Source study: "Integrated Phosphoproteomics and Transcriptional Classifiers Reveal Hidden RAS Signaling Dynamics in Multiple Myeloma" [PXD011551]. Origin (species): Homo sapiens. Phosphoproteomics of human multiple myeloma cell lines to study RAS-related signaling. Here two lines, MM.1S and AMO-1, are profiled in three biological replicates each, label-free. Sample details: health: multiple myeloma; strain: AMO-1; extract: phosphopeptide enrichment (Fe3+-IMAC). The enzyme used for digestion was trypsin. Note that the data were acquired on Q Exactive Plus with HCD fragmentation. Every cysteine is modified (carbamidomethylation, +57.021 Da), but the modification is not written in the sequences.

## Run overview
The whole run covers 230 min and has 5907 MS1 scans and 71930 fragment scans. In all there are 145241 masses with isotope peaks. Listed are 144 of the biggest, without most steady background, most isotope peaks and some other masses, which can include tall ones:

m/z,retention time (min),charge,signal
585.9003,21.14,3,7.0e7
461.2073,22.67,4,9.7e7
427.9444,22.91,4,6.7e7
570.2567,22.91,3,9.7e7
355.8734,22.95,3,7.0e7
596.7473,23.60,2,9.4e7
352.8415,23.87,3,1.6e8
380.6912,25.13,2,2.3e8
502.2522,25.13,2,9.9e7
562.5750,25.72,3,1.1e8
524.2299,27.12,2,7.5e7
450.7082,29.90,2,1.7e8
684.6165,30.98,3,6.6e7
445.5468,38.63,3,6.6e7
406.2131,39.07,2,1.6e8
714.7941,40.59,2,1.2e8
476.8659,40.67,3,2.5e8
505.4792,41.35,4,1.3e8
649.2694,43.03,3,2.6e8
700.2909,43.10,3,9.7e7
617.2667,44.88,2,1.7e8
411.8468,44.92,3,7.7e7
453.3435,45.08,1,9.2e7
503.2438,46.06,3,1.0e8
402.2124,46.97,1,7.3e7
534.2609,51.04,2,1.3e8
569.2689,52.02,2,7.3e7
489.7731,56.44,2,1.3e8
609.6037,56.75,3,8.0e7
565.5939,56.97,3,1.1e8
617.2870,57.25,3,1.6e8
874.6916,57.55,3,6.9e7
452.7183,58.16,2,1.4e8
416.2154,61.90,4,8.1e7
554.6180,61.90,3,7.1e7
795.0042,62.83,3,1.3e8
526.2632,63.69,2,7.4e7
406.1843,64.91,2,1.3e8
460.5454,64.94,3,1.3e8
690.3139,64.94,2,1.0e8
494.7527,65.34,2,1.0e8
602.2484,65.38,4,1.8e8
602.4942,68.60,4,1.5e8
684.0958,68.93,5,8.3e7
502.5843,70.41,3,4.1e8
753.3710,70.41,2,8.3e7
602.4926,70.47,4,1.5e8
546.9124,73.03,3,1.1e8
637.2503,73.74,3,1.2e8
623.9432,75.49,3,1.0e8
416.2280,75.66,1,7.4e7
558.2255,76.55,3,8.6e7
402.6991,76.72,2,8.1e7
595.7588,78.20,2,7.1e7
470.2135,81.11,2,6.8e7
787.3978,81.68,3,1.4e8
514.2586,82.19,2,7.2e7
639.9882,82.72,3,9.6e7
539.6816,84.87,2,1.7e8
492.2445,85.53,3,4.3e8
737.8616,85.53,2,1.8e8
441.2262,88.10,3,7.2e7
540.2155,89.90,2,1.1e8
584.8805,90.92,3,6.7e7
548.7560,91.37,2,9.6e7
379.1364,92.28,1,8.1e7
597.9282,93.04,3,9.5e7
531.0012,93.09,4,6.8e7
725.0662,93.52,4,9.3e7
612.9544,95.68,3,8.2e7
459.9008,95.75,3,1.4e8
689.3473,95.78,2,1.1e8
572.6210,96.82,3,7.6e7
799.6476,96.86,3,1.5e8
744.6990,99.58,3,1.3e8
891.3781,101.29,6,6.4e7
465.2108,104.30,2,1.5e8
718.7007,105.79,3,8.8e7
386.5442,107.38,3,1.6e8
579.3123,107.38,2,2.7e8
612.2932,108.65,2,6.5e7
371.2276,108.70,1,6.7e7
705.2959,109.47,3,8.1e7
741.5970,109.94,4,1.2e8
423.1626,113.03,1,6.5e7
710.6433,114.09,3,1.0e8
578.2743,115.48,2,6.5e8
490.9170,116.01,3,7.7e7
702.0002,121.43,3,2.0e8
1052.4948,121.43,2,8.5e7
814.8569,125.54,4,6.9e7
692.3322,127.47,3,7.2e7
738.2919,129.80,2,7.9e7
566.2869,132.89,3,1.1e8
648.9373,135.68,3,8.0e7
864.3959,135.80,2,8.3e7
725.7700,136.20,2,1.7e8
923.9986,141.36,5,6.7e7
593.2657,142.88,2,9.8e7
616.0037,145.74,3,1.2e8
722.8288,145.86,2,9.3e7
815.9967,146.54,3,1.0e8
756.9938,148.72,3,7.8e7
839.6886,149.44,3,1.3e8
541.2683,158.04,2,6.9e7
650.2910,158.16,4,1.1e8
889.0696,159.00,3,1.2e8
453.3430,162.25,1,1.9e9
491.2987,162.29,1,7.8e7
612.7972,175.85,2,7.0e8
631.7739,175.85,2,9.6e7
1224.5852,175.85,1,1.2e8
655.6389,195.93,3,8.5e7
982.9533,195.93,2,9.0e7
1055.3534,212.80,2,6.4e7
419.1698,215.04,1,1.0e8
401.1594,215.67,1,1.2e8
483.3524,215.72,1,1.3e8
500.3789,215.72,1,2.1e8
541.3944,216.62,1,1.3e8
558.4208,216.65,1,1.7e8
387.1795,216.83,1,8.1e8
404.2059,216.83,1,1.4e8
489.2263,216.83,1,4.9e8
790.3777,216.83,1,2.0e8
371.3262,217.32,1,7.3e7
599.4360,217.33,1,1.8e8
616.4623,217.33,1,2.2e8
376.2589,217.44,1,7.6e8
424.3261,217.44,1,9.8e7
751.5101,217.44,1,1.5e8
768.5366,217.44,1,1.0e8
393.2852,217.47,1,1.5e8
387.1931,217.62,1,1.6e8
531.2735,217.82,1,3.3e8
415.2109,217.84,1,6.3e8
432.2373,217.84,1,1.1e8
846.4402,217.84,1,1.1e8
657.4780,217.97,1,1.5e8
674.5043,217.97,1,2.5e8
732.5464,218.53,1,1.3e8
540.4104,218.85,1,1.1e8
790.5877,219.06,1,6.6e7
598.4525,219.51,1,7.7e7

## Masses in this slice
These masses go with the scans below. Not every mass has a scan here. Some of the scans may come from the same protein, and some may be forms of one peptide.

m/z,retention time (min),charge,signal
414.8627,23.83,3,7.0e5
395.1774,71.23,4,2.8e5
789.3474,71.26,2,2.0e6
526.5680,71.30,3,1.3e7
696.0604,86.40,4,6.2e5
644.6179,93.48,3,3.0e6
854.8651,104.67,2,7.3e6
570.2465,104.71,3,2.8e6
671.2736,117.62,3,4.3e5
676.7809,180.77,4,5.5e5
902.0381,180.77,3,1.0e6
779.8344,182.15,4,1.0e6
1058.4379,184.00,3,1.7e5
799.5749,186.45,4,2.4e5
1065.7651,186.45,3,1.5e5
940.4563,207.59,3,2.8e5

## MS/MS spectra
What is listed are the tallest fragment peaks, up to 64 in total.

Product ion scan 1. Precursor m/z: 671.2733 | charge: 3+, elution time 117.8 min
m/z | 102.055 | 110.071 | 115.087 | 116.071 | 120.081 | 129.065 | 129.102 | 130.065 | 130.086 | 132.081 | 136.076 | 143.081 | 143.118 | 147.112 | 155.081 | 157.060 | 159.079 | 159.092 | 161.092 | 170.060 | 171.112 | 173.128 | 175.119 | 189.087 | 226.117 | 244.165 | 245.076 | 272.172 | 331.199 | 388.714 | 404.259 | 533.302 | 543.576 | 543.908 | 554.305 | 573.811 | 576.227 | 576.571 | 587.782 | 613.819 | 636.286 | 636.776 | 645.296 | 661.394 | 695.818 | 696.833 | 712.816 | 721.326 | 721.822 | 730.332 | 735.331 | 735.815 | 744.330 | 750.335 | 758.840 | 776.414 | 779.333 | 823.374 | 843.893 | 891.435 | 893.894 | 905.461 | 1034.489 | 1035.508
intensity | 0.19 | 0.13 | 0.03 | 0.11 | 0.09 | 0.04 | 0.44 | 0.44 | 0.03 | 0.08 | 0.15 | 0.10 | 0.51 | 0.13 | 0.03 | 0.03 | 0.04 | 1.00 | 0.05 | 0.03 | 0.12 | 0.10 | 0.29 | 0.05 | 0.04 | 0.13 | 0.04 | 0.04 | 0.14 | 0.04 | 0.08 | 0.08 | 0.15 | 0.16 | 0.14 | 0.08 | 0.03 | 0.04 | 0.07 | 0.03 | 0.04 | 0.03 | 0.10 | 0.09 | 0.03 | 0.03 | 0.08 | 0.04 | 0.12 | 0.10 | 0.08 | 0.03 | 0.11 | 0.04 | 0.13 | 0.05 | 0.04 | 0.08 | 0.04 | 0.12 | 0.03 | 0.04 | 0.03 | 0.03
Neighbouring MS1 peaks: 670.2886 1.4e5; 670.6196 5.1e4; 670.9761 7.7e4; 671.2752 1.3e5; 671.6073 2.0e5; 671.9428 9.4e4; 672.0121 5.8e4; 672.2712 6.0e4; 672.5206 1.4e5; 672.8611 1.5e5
Possible sequences: {"GLWS[Phospho]TDS[Phospho]AEEDKETKR": "85%", "GLWST[Phospho]DS[Phospho]AEEDKETKR": "15%"}
These differ only in where the modification sits.
Fragment ions under the best match: y1 = 175.119; y3 = 404.259; y4 = 533.302; y5 = 661.394; y5 2+ = 331.199; y6 = 776.414; y6 2+ = 388.714; y7 = 905.461; y8 = 1034.489; y10 2+ = 636.776; b2 = 171.112; y10-H3PO4 2+ = 587.782; y11-H3PO4 2+ = 645.296; y12-H3PO4 2+ = 695.818; y12-H2O 2+ = 735.815; y13-H3PO4 2+ = 779.333; a2 = 143.118; imm. E = 102.055; imm. W = 159.092

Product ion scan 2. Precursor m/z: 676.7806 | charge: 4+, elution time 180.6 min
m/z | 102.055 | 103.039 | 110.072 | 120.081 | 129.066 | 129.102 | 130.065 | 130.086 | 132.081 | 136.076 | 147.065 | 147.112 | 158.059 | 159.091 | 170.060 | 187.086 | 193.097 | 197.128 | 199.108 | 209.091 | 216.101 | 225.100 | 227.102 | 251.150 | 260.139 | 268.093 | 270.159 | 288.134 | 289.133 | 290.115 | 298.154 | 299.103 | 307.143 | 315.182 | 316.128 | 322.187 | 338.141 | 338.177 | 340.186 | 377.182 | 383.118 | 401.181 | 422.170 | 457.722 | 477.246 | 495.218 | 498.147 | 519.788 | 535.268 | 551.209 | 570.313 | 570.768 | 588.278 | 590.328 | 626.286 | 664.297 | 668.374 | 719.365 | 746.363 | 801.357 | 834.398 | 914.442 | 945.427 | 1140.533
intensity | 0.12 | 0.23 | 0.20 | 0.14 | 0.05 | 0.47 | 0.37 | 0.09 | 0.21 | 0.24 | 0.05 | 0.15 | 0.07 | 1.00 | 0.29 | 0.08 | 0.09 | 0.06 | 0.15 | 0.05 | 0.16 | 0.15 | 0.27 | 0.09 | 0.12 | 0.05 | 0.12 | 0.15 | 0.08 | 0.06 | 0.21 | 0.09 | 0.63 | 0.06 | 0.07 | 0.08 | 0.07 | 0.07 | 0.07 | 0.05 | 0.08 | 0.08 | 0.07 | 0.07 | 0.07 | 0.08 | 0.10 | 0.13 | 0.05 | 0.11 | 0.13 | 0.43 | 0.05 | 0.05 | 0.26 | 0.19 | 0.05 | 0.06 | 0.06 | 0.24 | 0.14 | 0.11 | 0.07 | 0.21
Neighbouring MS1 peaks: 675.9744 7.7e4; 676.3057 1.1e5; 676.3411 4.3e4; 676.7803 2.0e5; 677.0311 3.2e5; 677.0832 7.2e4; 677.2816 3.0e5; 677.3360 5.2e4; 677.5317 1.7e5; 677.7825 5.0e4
Possible sequences: {"WKGYTS[Phospho]DDDTWEPEIHLEDCK": "40%", "WKGYTSDDDT[Phospho]WEPEIHLEDCK": "35%", "WKGYT[Phospho]SDDDTWEPEIHLEDCK": "20%"}
These differ only in where the modification sits.
Fragment ions under the best match: y1 = 147.112; y2 = 307.143; y3 = 422.170; y4 = 551.209; y5 = 664.297; y6 = 801.357; y6 2+ = 401.181; y7 = 914.442; y7 2+ = 457.722; y9 = 1140.533; y9 2+ = 570.768; b2 = 315.182; b4 = 535.268; y1-H2O = 129.102; y1-NH3 = 130.086; y2-H2O = 289.133; y2-NH3 = 290.115; y10-H2O 2+ = 626.286; b2-NH3 = 298.154; int EP-CO = 199.108; int EP-H2O = 209.091; int EP = 227.102; int IH = 251.150; int TW-CO = 260.139; int TW = 288.134; int WE = 316.128; int PEI = 340.186; int PEIH = 477.246; int HLED = 495.218; int PEIHL = 590.328; imm. E = 102.055; imm. H = 110.072; imm. Y = 136.076; imm. W = 159.091

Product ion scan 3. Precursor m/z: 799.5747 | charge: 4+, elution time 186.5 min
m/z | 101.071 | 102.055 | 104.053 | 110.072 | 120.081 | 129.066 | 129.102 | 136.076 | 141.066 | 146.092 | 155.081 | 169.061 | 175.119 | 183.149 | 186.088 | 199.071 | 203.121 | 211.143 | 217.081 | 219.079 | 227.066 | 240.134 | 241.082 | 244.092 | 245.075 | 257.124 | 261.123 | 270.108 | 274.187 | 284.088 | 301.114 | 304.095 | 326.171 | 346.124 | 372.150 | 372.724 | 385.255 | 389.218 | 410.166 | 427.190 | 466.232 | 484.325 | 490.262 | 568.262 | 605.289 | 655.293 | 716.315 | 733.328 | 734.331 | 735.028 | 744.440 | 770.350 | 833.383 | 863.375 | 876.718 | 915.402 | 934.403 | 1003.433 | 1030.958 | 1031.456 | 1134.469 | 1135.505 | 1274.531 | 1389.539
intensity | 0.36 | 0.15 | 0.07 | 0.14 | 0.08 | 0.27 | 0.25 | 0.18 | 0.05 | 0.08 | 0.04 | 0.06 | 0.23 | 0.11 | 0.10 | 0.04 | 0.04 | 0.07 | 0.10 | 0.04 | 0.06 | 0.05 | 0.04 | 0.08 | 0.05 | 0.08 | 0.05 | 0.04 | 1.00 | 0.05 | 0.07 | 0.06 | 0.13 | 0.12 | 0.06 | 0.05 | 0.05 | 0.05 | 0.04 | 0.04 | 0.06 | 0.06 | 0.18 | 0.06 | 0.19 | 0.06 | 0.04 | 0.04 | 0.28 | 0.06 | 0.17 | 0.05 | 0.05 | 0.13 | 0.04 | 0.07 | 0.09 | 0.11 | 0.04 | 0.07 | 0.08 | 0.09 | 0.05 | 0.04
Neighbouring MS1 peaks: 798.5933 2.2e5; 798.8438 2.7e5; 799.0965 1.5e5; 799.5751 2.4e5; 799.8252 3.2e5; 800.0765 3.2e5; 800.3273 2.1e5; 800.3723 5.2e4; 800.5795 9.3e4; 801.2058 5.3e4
Possible sequences: {"AGQDMGLEHGFEKPLDS[Phospho]AMS[Phospho]AEEDTDVR": "90%"}
Fragment ions: y1 = 175.119; y2 = 274.187; y3 = 389.218; y4 = 490.262; y5 = 605.289; y6 = 734.331; y7 = 863.375; y8 = 934.403; b2 = 129.066; b3 = 257.124; b4 = 372.150; y6-H2O = 716.315; y9-H3PO4 = 1003.433; y10-H3PO4 = 1134.469; a2 = 101.071; int PL-CO = 183.149; int GQ = 186.088; int DT-H2O = 199.071; int PL = 211.143; int DT = 217.081; int ED-H2O = 227.066; int QD = 244.092; int ED = 245.075; int GQD = 301.114; int DMG = 304.095; int PLD = 326.171; int EDT = 346.124; imm. E = 102.055; imm. M = 104.053; imm. H = 110.072; imm. F = 120.081

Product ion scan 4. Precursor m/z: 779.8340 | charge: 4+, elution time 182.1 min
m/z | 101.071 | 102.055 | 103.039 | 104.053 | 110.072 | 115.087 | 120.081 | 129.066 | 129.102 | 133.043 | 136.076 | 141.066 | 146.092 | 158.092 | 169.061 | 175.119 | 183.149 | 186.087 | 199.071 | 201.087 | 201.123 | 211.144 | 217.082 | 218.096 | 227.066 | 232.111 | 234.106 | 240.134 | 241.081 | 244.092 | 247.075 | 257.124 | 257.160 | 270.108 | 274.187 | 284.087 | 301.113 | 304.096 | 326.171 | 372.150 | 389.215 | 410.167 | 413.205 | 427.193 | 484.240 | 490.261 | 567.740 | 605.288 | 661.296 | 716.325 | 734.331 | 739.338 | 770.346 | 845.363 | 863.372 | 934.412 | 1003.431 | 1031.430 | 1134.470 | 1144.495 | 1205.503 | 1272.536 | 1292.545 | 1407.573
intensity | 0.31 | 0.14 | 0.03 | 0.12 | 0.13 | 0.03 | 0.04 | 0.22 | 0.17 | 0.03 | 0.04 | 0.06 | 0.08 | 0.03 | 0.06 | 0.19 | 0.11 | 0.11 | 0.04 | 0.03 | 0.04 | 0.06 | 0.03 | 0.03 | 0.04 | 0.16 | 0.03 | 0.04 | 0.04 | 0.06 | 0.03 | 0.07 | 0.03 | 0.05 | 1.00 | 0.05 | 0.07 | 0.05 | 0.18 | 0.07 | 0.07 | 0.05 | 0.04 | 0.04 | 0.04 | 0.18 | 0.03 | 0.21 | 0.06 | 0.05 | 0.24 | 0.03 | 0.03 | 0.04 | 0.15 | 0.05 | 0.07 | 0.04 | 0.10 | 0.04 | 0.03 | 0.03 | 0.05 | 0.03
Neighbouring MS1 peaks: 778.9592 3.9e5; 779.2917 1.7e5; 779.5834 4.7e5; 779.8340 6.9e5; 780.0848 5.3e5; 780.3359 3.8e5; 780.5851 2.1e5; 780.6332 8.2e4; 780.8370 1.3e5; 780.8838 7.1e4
Possible sequences: {"AGQDMGLEHGFEKPLDSAMS[Phospho]AEEDTDVR at M+1": "99%"}
Fragment ions: y1 = 175.119; y2 = 274.187; y3 = 389.215; y4 = 490.261; y5 = 605.288; y6 = 734.331; y7 = 863.372; y8 = 934.412; b2 = 129.066; b3 = 257.124; b4 = 372.150; b12 = 1272.536; y1-NH3 = 158.092; y2-NH3 = 257.160; y6-H2O = 716.325; y7-H2O = 845.363; y9-H3PO4 = 1003.431; y10-H3PO4 = 1134.470; y10-H3PO4 2+ = 567.740; y11-H3PO4 = 1205.503; y12-H3PO4 = 1292.545; y13-H3PO4 = 1407.573; a2 = 101.071; int PL-CO = 183.149; int GQ = 186.087; int DT-H2O = 199.071; int AE = 201.087; int PL = 211.144; int DT = 217.082; int QD = 244.092; int DM = 247.075; int GQD = 301.113; int DMG = 304.096; int PLD = 326.171; int PLDS = 413.205; int PLDSA = 484.240; imm. E = 102.055; imm. M = 104.053; imm. H = 110.072; imm. F = 120.081

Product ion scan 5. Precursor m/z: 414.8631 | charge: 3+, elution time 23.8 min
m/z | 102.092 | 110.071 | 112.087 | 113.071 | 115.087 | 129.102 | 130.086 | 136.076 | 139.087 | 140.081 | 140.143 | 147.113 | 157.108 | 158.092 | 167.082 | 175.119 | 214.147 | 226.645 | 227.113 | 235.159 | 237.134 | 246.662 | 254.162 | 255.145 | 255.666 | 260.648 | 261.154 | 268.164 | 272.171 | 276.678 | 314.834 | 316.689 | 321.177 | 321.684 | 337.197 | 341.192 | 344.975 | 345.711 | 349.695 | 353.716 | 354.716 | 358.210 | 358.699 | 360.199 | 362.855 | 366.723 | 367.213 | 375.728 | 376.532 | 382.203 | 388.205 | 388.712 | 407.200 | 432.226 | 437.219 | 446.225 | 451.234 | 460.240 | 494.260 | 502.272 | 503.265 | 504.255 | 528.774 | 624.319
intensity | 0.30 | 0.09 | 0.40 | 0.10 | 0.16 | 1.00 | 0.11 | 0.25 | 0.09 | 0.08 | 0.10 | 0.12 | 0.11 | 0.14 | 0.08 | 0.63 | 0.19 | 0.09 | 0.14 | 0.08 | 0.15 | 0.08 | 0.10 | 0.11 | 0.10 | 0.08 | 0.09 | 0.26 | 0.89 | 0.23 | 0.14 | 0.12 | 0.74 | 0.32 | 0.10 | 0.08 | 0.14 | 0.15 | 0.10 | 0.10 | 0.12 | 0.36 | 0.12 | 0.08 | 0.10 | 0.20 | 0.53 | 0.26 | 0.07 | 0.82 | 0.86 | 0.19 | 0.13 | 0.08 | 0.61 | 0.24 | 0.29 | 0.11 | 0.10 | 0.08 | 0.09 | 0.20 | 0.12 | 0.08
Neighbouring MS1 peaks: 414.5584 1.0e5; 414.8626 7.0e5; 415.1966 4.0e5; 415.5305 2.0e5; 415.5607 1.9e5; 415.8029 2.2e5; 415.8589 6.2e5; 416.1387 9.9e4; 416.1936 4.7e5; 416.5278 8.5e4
Possible sequences: {"SRGSPRYS[Phospho]PR": "95%"}
Fragment ions: y1 = 175.119; y2 = 272.171; b6 2+ = 321.177; y1-H2O = 157.108; y1-NH3 = 158.092; y2-H2O = 254.162; y2-NH3 = 255.145; y3-H3PO4 = 341.192; y4-H3PO4 = 504.255; y8-H3PO4 2+ = 451.234; b2-NH3 = 227.113; b6-NH3 = 624.319; b8-H3PO4 2+ = 437.219; precursor-H3PO4 3+ = 382.203; imm. R-NH3 = 112.087; imm. Y = 136.076

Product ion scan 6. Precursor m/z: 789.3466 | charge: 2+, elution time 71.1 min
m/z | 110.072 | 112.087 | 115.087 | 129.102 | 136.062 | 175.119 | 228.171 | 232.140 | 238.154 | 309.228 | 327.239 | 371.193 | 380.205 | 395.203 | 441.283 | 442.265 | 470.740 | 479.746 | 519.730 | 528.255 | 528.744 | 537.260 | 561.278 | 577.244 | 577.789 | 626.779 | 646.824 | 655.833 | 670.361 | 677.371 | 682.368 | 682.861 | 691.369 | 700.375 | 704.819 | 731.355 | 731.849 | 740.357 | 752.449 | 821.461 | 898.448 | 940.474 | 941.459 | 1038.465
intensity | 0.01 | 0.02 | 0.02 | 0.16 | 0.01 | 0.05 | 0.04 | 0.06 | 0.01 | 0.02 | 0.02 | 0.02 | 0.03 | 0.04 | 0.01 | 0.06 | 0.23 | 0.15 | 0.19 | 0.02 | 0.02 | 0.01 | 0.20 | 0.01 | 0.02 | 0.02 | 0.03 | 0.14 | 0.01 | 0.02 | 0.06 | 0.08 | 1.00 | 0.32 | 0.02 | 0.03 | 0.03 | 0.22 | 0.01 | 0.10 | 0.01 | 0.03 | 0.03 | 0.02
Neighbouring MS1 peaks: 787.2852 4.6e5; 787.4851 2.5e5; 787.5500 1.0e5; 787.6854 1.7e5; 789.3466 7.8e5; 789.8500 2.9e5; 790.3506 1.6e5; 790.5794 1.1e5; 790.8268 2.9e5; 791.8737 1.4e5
Possible sequences: {"VKVDGPRS[Phospho]PS[Phospho]YGR": "98%"}
Fragment ions: y1 = 175.119; y2 = 232.140; y3 = 395.203; b2 = 228.171; b3 = 327.239; b4 = 442.265; y5-H3PO4 = 561.278; y9-H3PO4 2+ = 519.730; y10-H3PO4 2+ = 577.244; y11-H3PO4 2+ = 626.779; b3-H2O = 309.228; b8-H3PO4 = 821.461; precursor-H3PO4 2+ = 740.357; imm. R-NH3 = 112.087

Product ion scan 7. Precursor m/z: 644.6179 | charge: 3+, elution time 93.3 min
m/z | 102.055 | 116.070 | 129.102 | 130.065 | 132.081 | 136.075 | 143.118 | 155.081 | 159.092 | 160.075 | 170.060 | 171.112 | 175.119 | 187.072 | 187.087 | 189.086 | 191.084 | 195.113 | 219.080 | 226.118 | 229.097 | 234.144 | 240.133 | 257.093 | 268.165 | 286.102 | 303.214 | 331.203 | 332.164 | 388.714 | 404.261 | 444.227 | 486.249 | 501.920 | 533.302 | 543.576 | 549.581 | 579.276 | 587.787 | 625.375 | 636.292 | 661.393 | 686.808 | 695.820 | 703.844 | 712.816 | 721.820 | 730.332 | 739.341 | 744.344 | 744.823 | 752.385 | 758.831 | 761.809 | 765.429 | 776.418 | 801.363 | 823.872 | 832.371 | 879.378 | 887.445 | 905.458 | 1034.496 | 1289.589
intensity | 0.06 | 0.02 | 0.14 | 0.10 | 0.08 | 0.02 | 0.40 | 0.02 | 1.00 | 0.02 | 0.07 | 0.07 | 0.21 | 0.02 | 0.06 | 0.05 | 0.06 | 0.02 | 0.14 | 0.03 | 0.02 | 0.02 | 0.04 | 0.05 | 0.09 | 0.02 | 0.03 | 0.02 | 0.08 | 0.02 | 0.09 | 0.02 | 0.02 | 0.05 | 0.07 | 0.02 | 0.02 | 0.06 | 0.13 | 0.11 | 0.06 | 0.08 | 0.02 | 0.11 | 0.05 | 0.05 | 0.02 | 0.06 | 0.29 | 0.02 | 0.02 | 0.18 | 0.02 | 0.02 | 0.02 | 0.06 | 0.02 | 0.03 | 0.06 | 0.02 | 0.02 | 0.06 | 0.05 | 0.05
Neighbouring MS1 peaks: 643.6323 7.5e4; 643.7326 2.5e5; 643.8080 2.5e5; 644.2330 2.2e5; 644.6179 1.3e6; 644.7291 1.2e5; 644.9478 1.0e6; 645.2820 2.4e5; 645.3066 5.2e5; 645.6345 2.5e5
Compared with scan 1, this peptide measures about 79.97 Da lighter. Shared peaks include that scan's y3, y4, y5, y5 2+, y6, y6 2+, y7 and y8.
Possible sequences: {"GLWSTDS[Phospho]AEEDKETKR": "98%"}
Fragment ions: y1 = 175.119; y2 = 303.214; y3 = 404.261; y4 = 533.302; y5 = 661.393; y5 2+ = 331.203; y6 = 776.418; y6 2+ = 388.714; y7 = 905.458; y8 = 1034.496; y12 2+ = 744.823; b2 = 171.112; b4 = 444.227; b15 2+ = 879.378; y7-H2O = 887.445; y10-H3PO4 2+ = 587.787; y11-H3PO4 = 1289.589; y12-H3PO4 2+ = 695.820; y13-H3PO4 2+ = 739.341; y14-H3PO4 2+ = 832.371; a2 = 143.118; int ST = 189.086; imm. E = 102.055; imm. W = 159.092

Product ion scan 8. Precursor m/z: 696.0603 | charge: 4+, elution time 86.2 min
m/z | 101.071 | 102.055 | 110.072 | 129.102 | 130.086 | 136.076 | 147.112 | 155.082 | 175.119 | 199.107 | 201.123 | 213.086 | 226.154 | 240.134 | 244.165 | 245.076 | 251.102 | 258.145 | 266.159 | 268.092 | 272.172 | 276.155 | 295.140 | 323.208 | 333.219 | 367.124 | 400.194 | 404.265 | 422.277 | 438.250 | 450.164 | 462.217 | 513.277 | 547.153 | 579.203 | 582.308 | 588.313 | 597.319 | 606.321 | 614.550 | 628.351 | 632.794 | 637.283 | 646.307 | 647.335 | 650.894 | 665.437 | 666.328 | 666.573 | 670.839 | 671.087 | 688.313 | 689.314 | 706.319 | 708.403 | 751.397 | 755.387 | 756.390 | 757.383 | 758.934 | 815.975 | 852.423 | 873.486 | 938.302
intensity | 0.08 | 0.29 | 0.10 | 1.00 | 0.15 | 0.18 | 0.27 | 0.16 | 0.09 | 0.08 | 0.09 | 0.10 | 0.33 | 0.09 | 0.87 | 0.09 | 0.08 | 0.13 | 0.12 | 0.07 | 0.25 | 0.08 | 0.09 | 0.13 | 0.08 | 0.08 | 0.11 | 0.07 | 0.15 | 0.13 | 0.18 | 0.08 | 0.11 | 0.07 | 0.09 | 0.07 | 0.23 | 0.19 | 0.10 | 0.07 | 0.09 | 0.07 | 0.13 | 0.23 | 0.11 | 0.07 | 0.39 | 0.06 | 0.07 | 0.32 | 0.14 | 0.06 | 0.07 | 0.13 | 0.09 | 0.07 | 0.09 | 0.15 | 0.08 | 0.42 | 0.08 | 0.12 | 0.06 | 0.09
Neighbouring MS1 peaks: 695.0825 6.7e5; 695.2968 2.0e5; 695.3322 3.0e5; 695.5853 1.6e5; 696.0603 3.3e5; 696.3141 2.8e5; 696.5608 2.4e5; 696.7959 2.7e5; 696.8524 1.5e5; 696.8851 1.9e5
Possible sequences: {"QAS[Phospho]DT[Phospho]EEDDITDNQKHKPPKVPK at M+1": "80%", "anything else": "20%"}
Fragment ions: y1 = 147.112; y2 = 244.165; y6 = 665.437; y6 2+ = 333.219; y11 2+ = 650.894; y12 2+ = 708.403; y13 2+ = 758.934; y1-H2O = 129.102; y1-NH3 = 130.086; y2-H2O = 226.154; a1 = 101.071; int KPP = 323.208; int PPKV = 422.277; imm. E = 102.055; imm. H = 110.072

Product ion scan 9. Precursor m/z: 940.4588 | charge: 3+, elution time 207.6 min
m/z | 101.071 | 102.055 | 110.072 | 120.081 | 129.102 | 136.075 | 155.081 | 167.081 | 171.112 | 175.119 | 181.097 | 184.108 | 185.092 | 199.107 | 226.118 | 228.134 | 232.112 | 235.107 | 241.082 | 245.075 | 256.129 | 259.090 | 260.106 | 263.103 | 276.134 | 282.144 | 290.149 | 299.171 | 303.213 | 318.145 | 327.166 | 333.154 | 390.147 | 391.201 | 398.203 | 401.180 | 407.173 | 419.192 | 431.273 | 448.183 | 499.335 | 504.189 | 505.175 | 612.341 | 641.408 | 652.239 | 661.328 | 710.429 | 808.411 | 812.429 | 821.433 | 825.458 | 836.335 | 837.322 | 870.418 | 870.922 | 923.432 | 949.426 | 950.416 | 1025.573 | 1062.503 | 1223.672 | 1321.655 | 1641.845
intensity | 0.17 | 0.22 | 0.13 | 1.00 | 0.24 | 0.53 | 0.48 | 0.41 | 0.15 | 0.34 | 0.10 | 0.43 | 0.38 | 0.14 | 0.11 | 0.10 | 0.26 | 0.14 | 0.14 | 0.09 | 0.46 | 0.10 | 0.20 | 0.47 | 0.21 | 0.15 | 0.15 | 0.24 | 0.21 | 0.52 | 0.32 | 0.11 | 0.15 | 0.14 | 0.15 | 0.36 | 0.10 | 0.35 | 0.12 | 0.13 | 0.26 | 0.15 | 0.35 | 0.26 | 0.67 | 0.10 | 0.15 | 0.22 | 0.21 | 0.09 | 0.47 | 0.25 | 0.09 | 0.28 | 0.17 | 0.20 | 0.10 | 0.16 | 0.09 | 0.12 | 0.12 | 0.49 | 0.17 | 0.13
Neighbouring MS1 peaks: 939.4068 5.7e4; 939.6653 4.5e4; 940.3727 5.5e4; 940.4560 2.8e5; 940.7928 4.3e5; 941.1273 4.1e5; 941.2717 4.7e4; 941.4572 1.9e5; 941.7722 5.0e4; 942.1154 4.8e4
Possible sequences: {"QMFDFQGLIPGYTPTTVDS[Phospho]PLQKR": "90%"}
Fragment ions: y1 = 175.119; y2 = 303.213; y3 = 431.273; y5 = 641.408; y6 = 808.411; y7 = 923.432; y11 = 1321.655; y11 2+ = 661.328; y15 2+ = 870.418; b2 = 260.106; b3 = 407.173; y6-H3PO4 = 710.429; y7-H3PO4 = 825.458; y9-H3PO4 = 1025.573; y11-H3PO4 = 1223.672; y11-H3PO4 2+ = 612.341; y15-H3PO4 = 1641.845; y15-H3PO4 2+ = 821.433; b3-NH3 = 390.147; b4-H2O = 504.189; b4-NH3 = 505.175; b5-NH3 = 652.239; b7-H2O = 836.335; b7-NH3 = 837.322; b8-H2O = 949.426; b8-NH3 = 950.416; b9-H2O = 1062.503; a1 = 101.071; a2 = 232.112; int PG = 155.081; int GL = 171.112; int TP-H2O = 181.097; int TP = 199.107; int FD-CO = 235.107; int FD = 263.103; int FQ = 276.134; int QGL = 299.171; int PGY = 318.145; int FQG = 333.154; int PGYT = 419.192; int DFQG = 448.183; imm. F = 120.081; imm. Y = 136.075; y15 2+ 13C = 870.922

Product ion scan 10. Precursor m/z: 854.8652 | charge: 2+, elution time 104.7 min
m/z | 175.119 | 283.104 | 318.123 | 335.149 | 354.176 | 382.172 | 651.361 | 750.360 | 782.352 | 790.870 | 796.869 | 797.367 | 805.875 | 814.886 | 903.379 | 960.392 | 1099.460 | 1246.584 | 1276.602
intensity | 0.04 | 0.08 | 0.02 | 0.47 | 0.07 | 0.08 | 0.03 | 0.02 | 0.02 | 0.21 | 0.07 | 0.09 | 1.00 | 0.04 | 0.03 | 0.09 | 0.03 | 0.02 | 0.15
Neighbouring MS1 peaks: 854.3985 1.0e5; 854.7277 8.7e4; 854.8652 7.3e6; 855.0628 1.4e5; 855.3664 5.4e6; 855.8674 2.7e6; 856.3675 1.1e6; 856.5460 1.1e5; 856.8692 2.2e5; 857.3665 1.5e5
Possible sequences: {"[Acetyl]-S[Phospho]GGGVIRGPAGNNDCR": "90%"}
Fragment ions: y1 = 175.119; y2 = 335.149; y8 = 903.379; y9 = 960.392; y15 2+ = 750.360; y2-NH3 = 318.123; y10-NH3 = 1099.460; b4-H3PO4 = 283.104; b5-H3PO4 = 382.172; b7-H3PO4 = 651.361; b14-H3PO4 = 1276.602; precursor-H3PO4 2+ = 805.875

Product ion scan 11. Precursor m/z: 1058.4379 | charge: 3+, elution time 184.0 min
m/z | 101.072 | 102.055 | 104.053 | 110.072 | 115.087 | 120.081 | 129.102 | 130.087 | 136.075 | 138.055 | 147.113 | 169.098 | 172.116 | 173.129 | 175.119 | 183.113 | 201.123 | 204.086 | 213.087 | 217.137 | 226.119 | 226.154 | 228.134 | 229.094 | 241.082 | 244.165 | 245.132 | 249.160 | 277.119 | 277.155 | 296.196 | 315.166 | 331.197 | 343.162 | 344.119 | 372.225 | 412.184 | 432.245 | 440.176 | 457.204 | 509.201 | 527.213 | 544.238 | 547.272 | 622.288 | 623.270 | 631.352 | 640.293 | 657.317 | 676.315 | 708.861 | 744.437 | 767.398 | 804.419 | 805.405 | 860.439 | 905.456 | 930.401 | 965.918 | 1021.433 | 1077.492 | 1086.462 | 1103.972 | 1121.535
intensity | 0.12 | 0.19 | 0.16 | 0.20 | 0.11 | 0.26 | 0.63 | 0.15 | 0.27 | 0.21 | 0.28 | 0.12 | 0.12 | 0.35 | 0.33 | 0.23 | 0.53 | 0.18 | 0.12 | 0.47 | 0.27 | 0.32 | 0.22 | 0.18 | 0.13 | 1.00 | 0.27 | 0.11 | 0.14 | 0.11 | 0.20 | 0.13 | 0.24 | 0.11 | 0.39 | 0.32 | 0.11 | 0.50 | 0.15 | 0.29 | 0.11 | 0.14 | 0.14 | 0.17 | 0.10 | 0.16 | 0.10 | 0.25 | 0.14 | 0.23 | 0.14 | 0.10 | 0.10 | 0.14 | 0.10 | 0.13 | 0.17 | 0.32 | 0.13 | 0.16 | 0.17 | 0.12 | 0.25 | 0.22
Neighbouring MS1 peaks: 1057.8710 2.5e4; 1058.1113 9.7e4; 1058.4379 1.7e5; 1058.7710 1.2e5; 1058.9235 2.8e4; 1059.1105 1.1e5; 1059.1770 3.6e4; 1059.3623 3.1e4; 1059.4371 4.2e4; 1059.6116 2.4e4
Possible sequences: {"LSLNNDIFEANS[Phospho]DS[Phospho]DQQSETKEDTSPK at M+1": "75%", "LSLNNDIFEANSDS[Phospho]DQQS[Phospho]ETKEDTSPK at M+1": "5%", "anything else": "20%"}
These differ only in where the modification sits.
Fragment ions under the best match: y1 = 147.113; y2 = 244.165; y3 = 331.197; y4 = 432.245; y5 = 547.272; y6 = 676.315; y8 = 905.456; y10 = 1121.535; b2 = 201.123; b6 = 657.317; y1-H2O = 129.102; y1-NH3 = 130.087; y2-H2O = 226.154; b2-H2O = 183.113; b3-H2O = 296.196; b6-NH3 = 640.293; a2 = 173.129; int SLN = 315.166; int NDI = 343.162; int NND = 344.119; int LNND = 457.204; imm. Q = 101.072; imm. E = 102.055; imm. F = 120.081

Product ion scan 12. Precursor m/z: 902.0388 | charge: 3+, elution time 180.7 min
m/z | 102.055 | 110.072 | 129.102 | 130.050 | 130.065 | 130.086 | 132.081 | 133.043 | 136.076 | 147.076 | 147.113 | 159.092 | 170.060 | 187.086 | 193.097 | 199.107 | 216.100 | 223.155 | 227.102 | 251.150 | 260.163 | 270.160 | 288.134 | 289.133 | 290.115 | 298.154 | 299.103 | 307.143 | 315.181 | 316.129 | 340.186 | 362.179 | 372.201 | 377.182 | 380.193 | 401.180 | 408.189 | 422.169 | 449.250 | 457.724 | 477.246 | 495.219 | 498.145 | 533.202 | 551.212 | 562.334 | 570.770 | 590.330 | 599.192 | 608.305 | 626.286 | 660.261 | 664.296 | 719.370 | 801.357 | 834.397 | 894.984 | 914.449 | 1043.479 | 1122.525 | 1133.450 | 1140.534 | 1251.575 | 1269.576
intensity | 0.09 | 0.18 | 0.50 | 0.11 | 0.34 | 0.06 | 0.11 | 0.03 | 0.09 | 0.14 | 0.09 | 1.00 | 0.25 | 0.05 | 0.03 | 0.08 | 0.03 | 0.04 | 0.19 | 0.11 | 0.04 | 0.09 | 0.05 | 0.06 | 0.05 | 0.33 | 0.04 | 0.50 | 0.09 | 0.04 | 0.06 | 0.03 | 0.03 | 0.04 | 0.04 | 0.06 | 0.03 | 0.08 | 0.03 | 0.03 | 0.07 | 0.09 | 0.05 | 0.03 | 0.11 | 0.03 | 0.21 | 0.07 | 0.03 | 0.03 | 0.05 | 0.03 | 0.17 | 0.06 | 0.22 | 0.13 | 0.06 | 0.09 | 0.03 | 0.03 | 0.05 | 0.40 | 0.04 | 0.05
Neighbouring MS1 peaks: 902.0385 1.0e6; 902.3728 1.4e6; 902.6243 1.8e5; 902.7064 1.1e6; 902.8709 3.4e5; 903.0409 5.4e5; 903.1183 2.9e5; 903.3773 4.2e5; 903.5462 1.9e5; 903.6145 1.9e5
Possible sequences: {"WKGYTS[Phospho]DDDTWEPEIHLEDCK": "35%", "WKGYT[Phospho]SDDDTWEPEIHLEDCK": "25%", "WKGYTSDDDT[Phospho]WEPEIHLEDCK": "20%", "WKGY[Phospho]TSDDDTWEPEIHLEDCK": "15%"}
These differ only in where the modification sits.
Fragment ions under the best match: y1 = 147.113; y2 = 307.143; y3 = 422.169; y4 = 551.212; y5 = 664.296; y6 = 801.357; y6 2+ = 401.180; y7 2+ = 457.724; y8 = 1043.479; y9 = 1140.534; y9 2+ = 570.770; y10 = 1269.576; b2 = 315.181; b3 = 372.201; y1-H2O = 129.102; y1-NH3 = 130.086; y2-H2O = 289.133; y2-NH3 = 290.115; y4-H2O = 533.202; y9-H2O = 1122.525; y10-H2O = 1251.575; y10-H2O 2+ = 626.286; b2-NH3 = 298.154; b18-NH3 2+ = 1133.450; int EP-CO = 199.107; int IH-CO = 223.155; int EP = 227.102; int IH = 251.150; int TW = 288.134; int WE = 316.129; int PEI = 340.186; int EIH-H2O = 362.179; int EIH = 380.193; int PEIH = 477.246; int HLED = 495.219; int PEIHL = 590.330; int PEIHLE = 719.370; imm. E = 102.055; imm. H = 110.072; imm. C(cam) = 133.043; imm. Y = 136.076; imm. W = 159.092

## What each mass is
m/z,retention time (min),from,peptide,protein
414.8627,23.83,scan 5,SRGSPRYS[Phospho]PR,SRSF1
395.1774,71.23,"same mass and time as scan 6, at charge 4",VKVDGPRS[Phospho]PS[Phospho]YGR,SRSF1
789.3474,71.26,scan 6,VKVDGPRS[Phospho]PS[Phospho]YGR,SRSF1
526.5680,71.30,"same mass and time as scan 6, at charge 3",VKVDGPRS[Phospho]PS[Phospho]YGR,SRSF1
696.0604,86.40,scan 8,QAS[Phospho]DT[Phospho]EEDDITDNQKHKPPKVPK at M+1 (uncertain),"UBN2, if the peptide is right"
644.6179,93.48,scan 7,GLWSTDS[Phospho]AEEDKETKR,MPHOSPH8
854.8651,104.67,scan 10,[Acetyl]-S[Phospho]GGGVIRGPAGNNDCR,SRSF1
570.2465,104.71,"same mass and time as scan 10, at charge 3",[Acetyl]-S[Phospho]GGGVIRGPAGNNDCR,SRSF1
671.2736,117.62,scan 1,GLWS[Phospho]TDS[Phospho]AEEDKETKR (site uncertain),MPHOSPH8
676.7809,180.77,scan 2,WKGYTS[Phospho]DDDTWEPEIHLEDCK (site uncertain),MPHOSPH8
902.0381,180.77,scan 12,WKGYTS[Phospho]DDDTWEPEIHLEDCK (site uncertain),MPHOSPH8
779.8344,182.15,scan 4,AGQDMGLEHGFEKPLDSAMS[Phospho]AEEDTDVR at M+1,MPHOSPH8
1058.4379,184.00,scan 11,LSLNNDIFEANS[Phospho]DS[Phospho]DQQSETKEDTSPK at M+1 (uncertain),"MPHOSPH8, if the peptide is right"
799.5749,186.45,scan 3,AGQDMGLEHGFEKPLDS[Phospho]AMS[Phospho]AEEDTDVR,MPHOSPH8
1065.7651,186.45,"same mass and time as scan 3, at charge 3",AGQDMGLEHGFEKPLDS[Phospho]AMS[Phospho]AEEDTDVR,MPHOSPH8
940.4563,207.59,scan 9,QMFDFQGLIPGYTPTTVDS[Phospho]PLQKR,CHD7

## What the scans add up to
- Scans 1, 2, 3, 4, 7 and 12: 3 peptides of M-phase phosphoprotein 8 (MPHOSPH8, Q99549). These scans cover residues 80-100, 300-327 and 397-412 of its 860 residues. Scan 11 may belong here too.
- Scans 5, 6 and 10: 3 peptides of Serine/arginine-rich splicing factor 1 (SRSF1, Q07955). These scans cover residues 2-17, 192-204 and 231-240 of its 248 residues.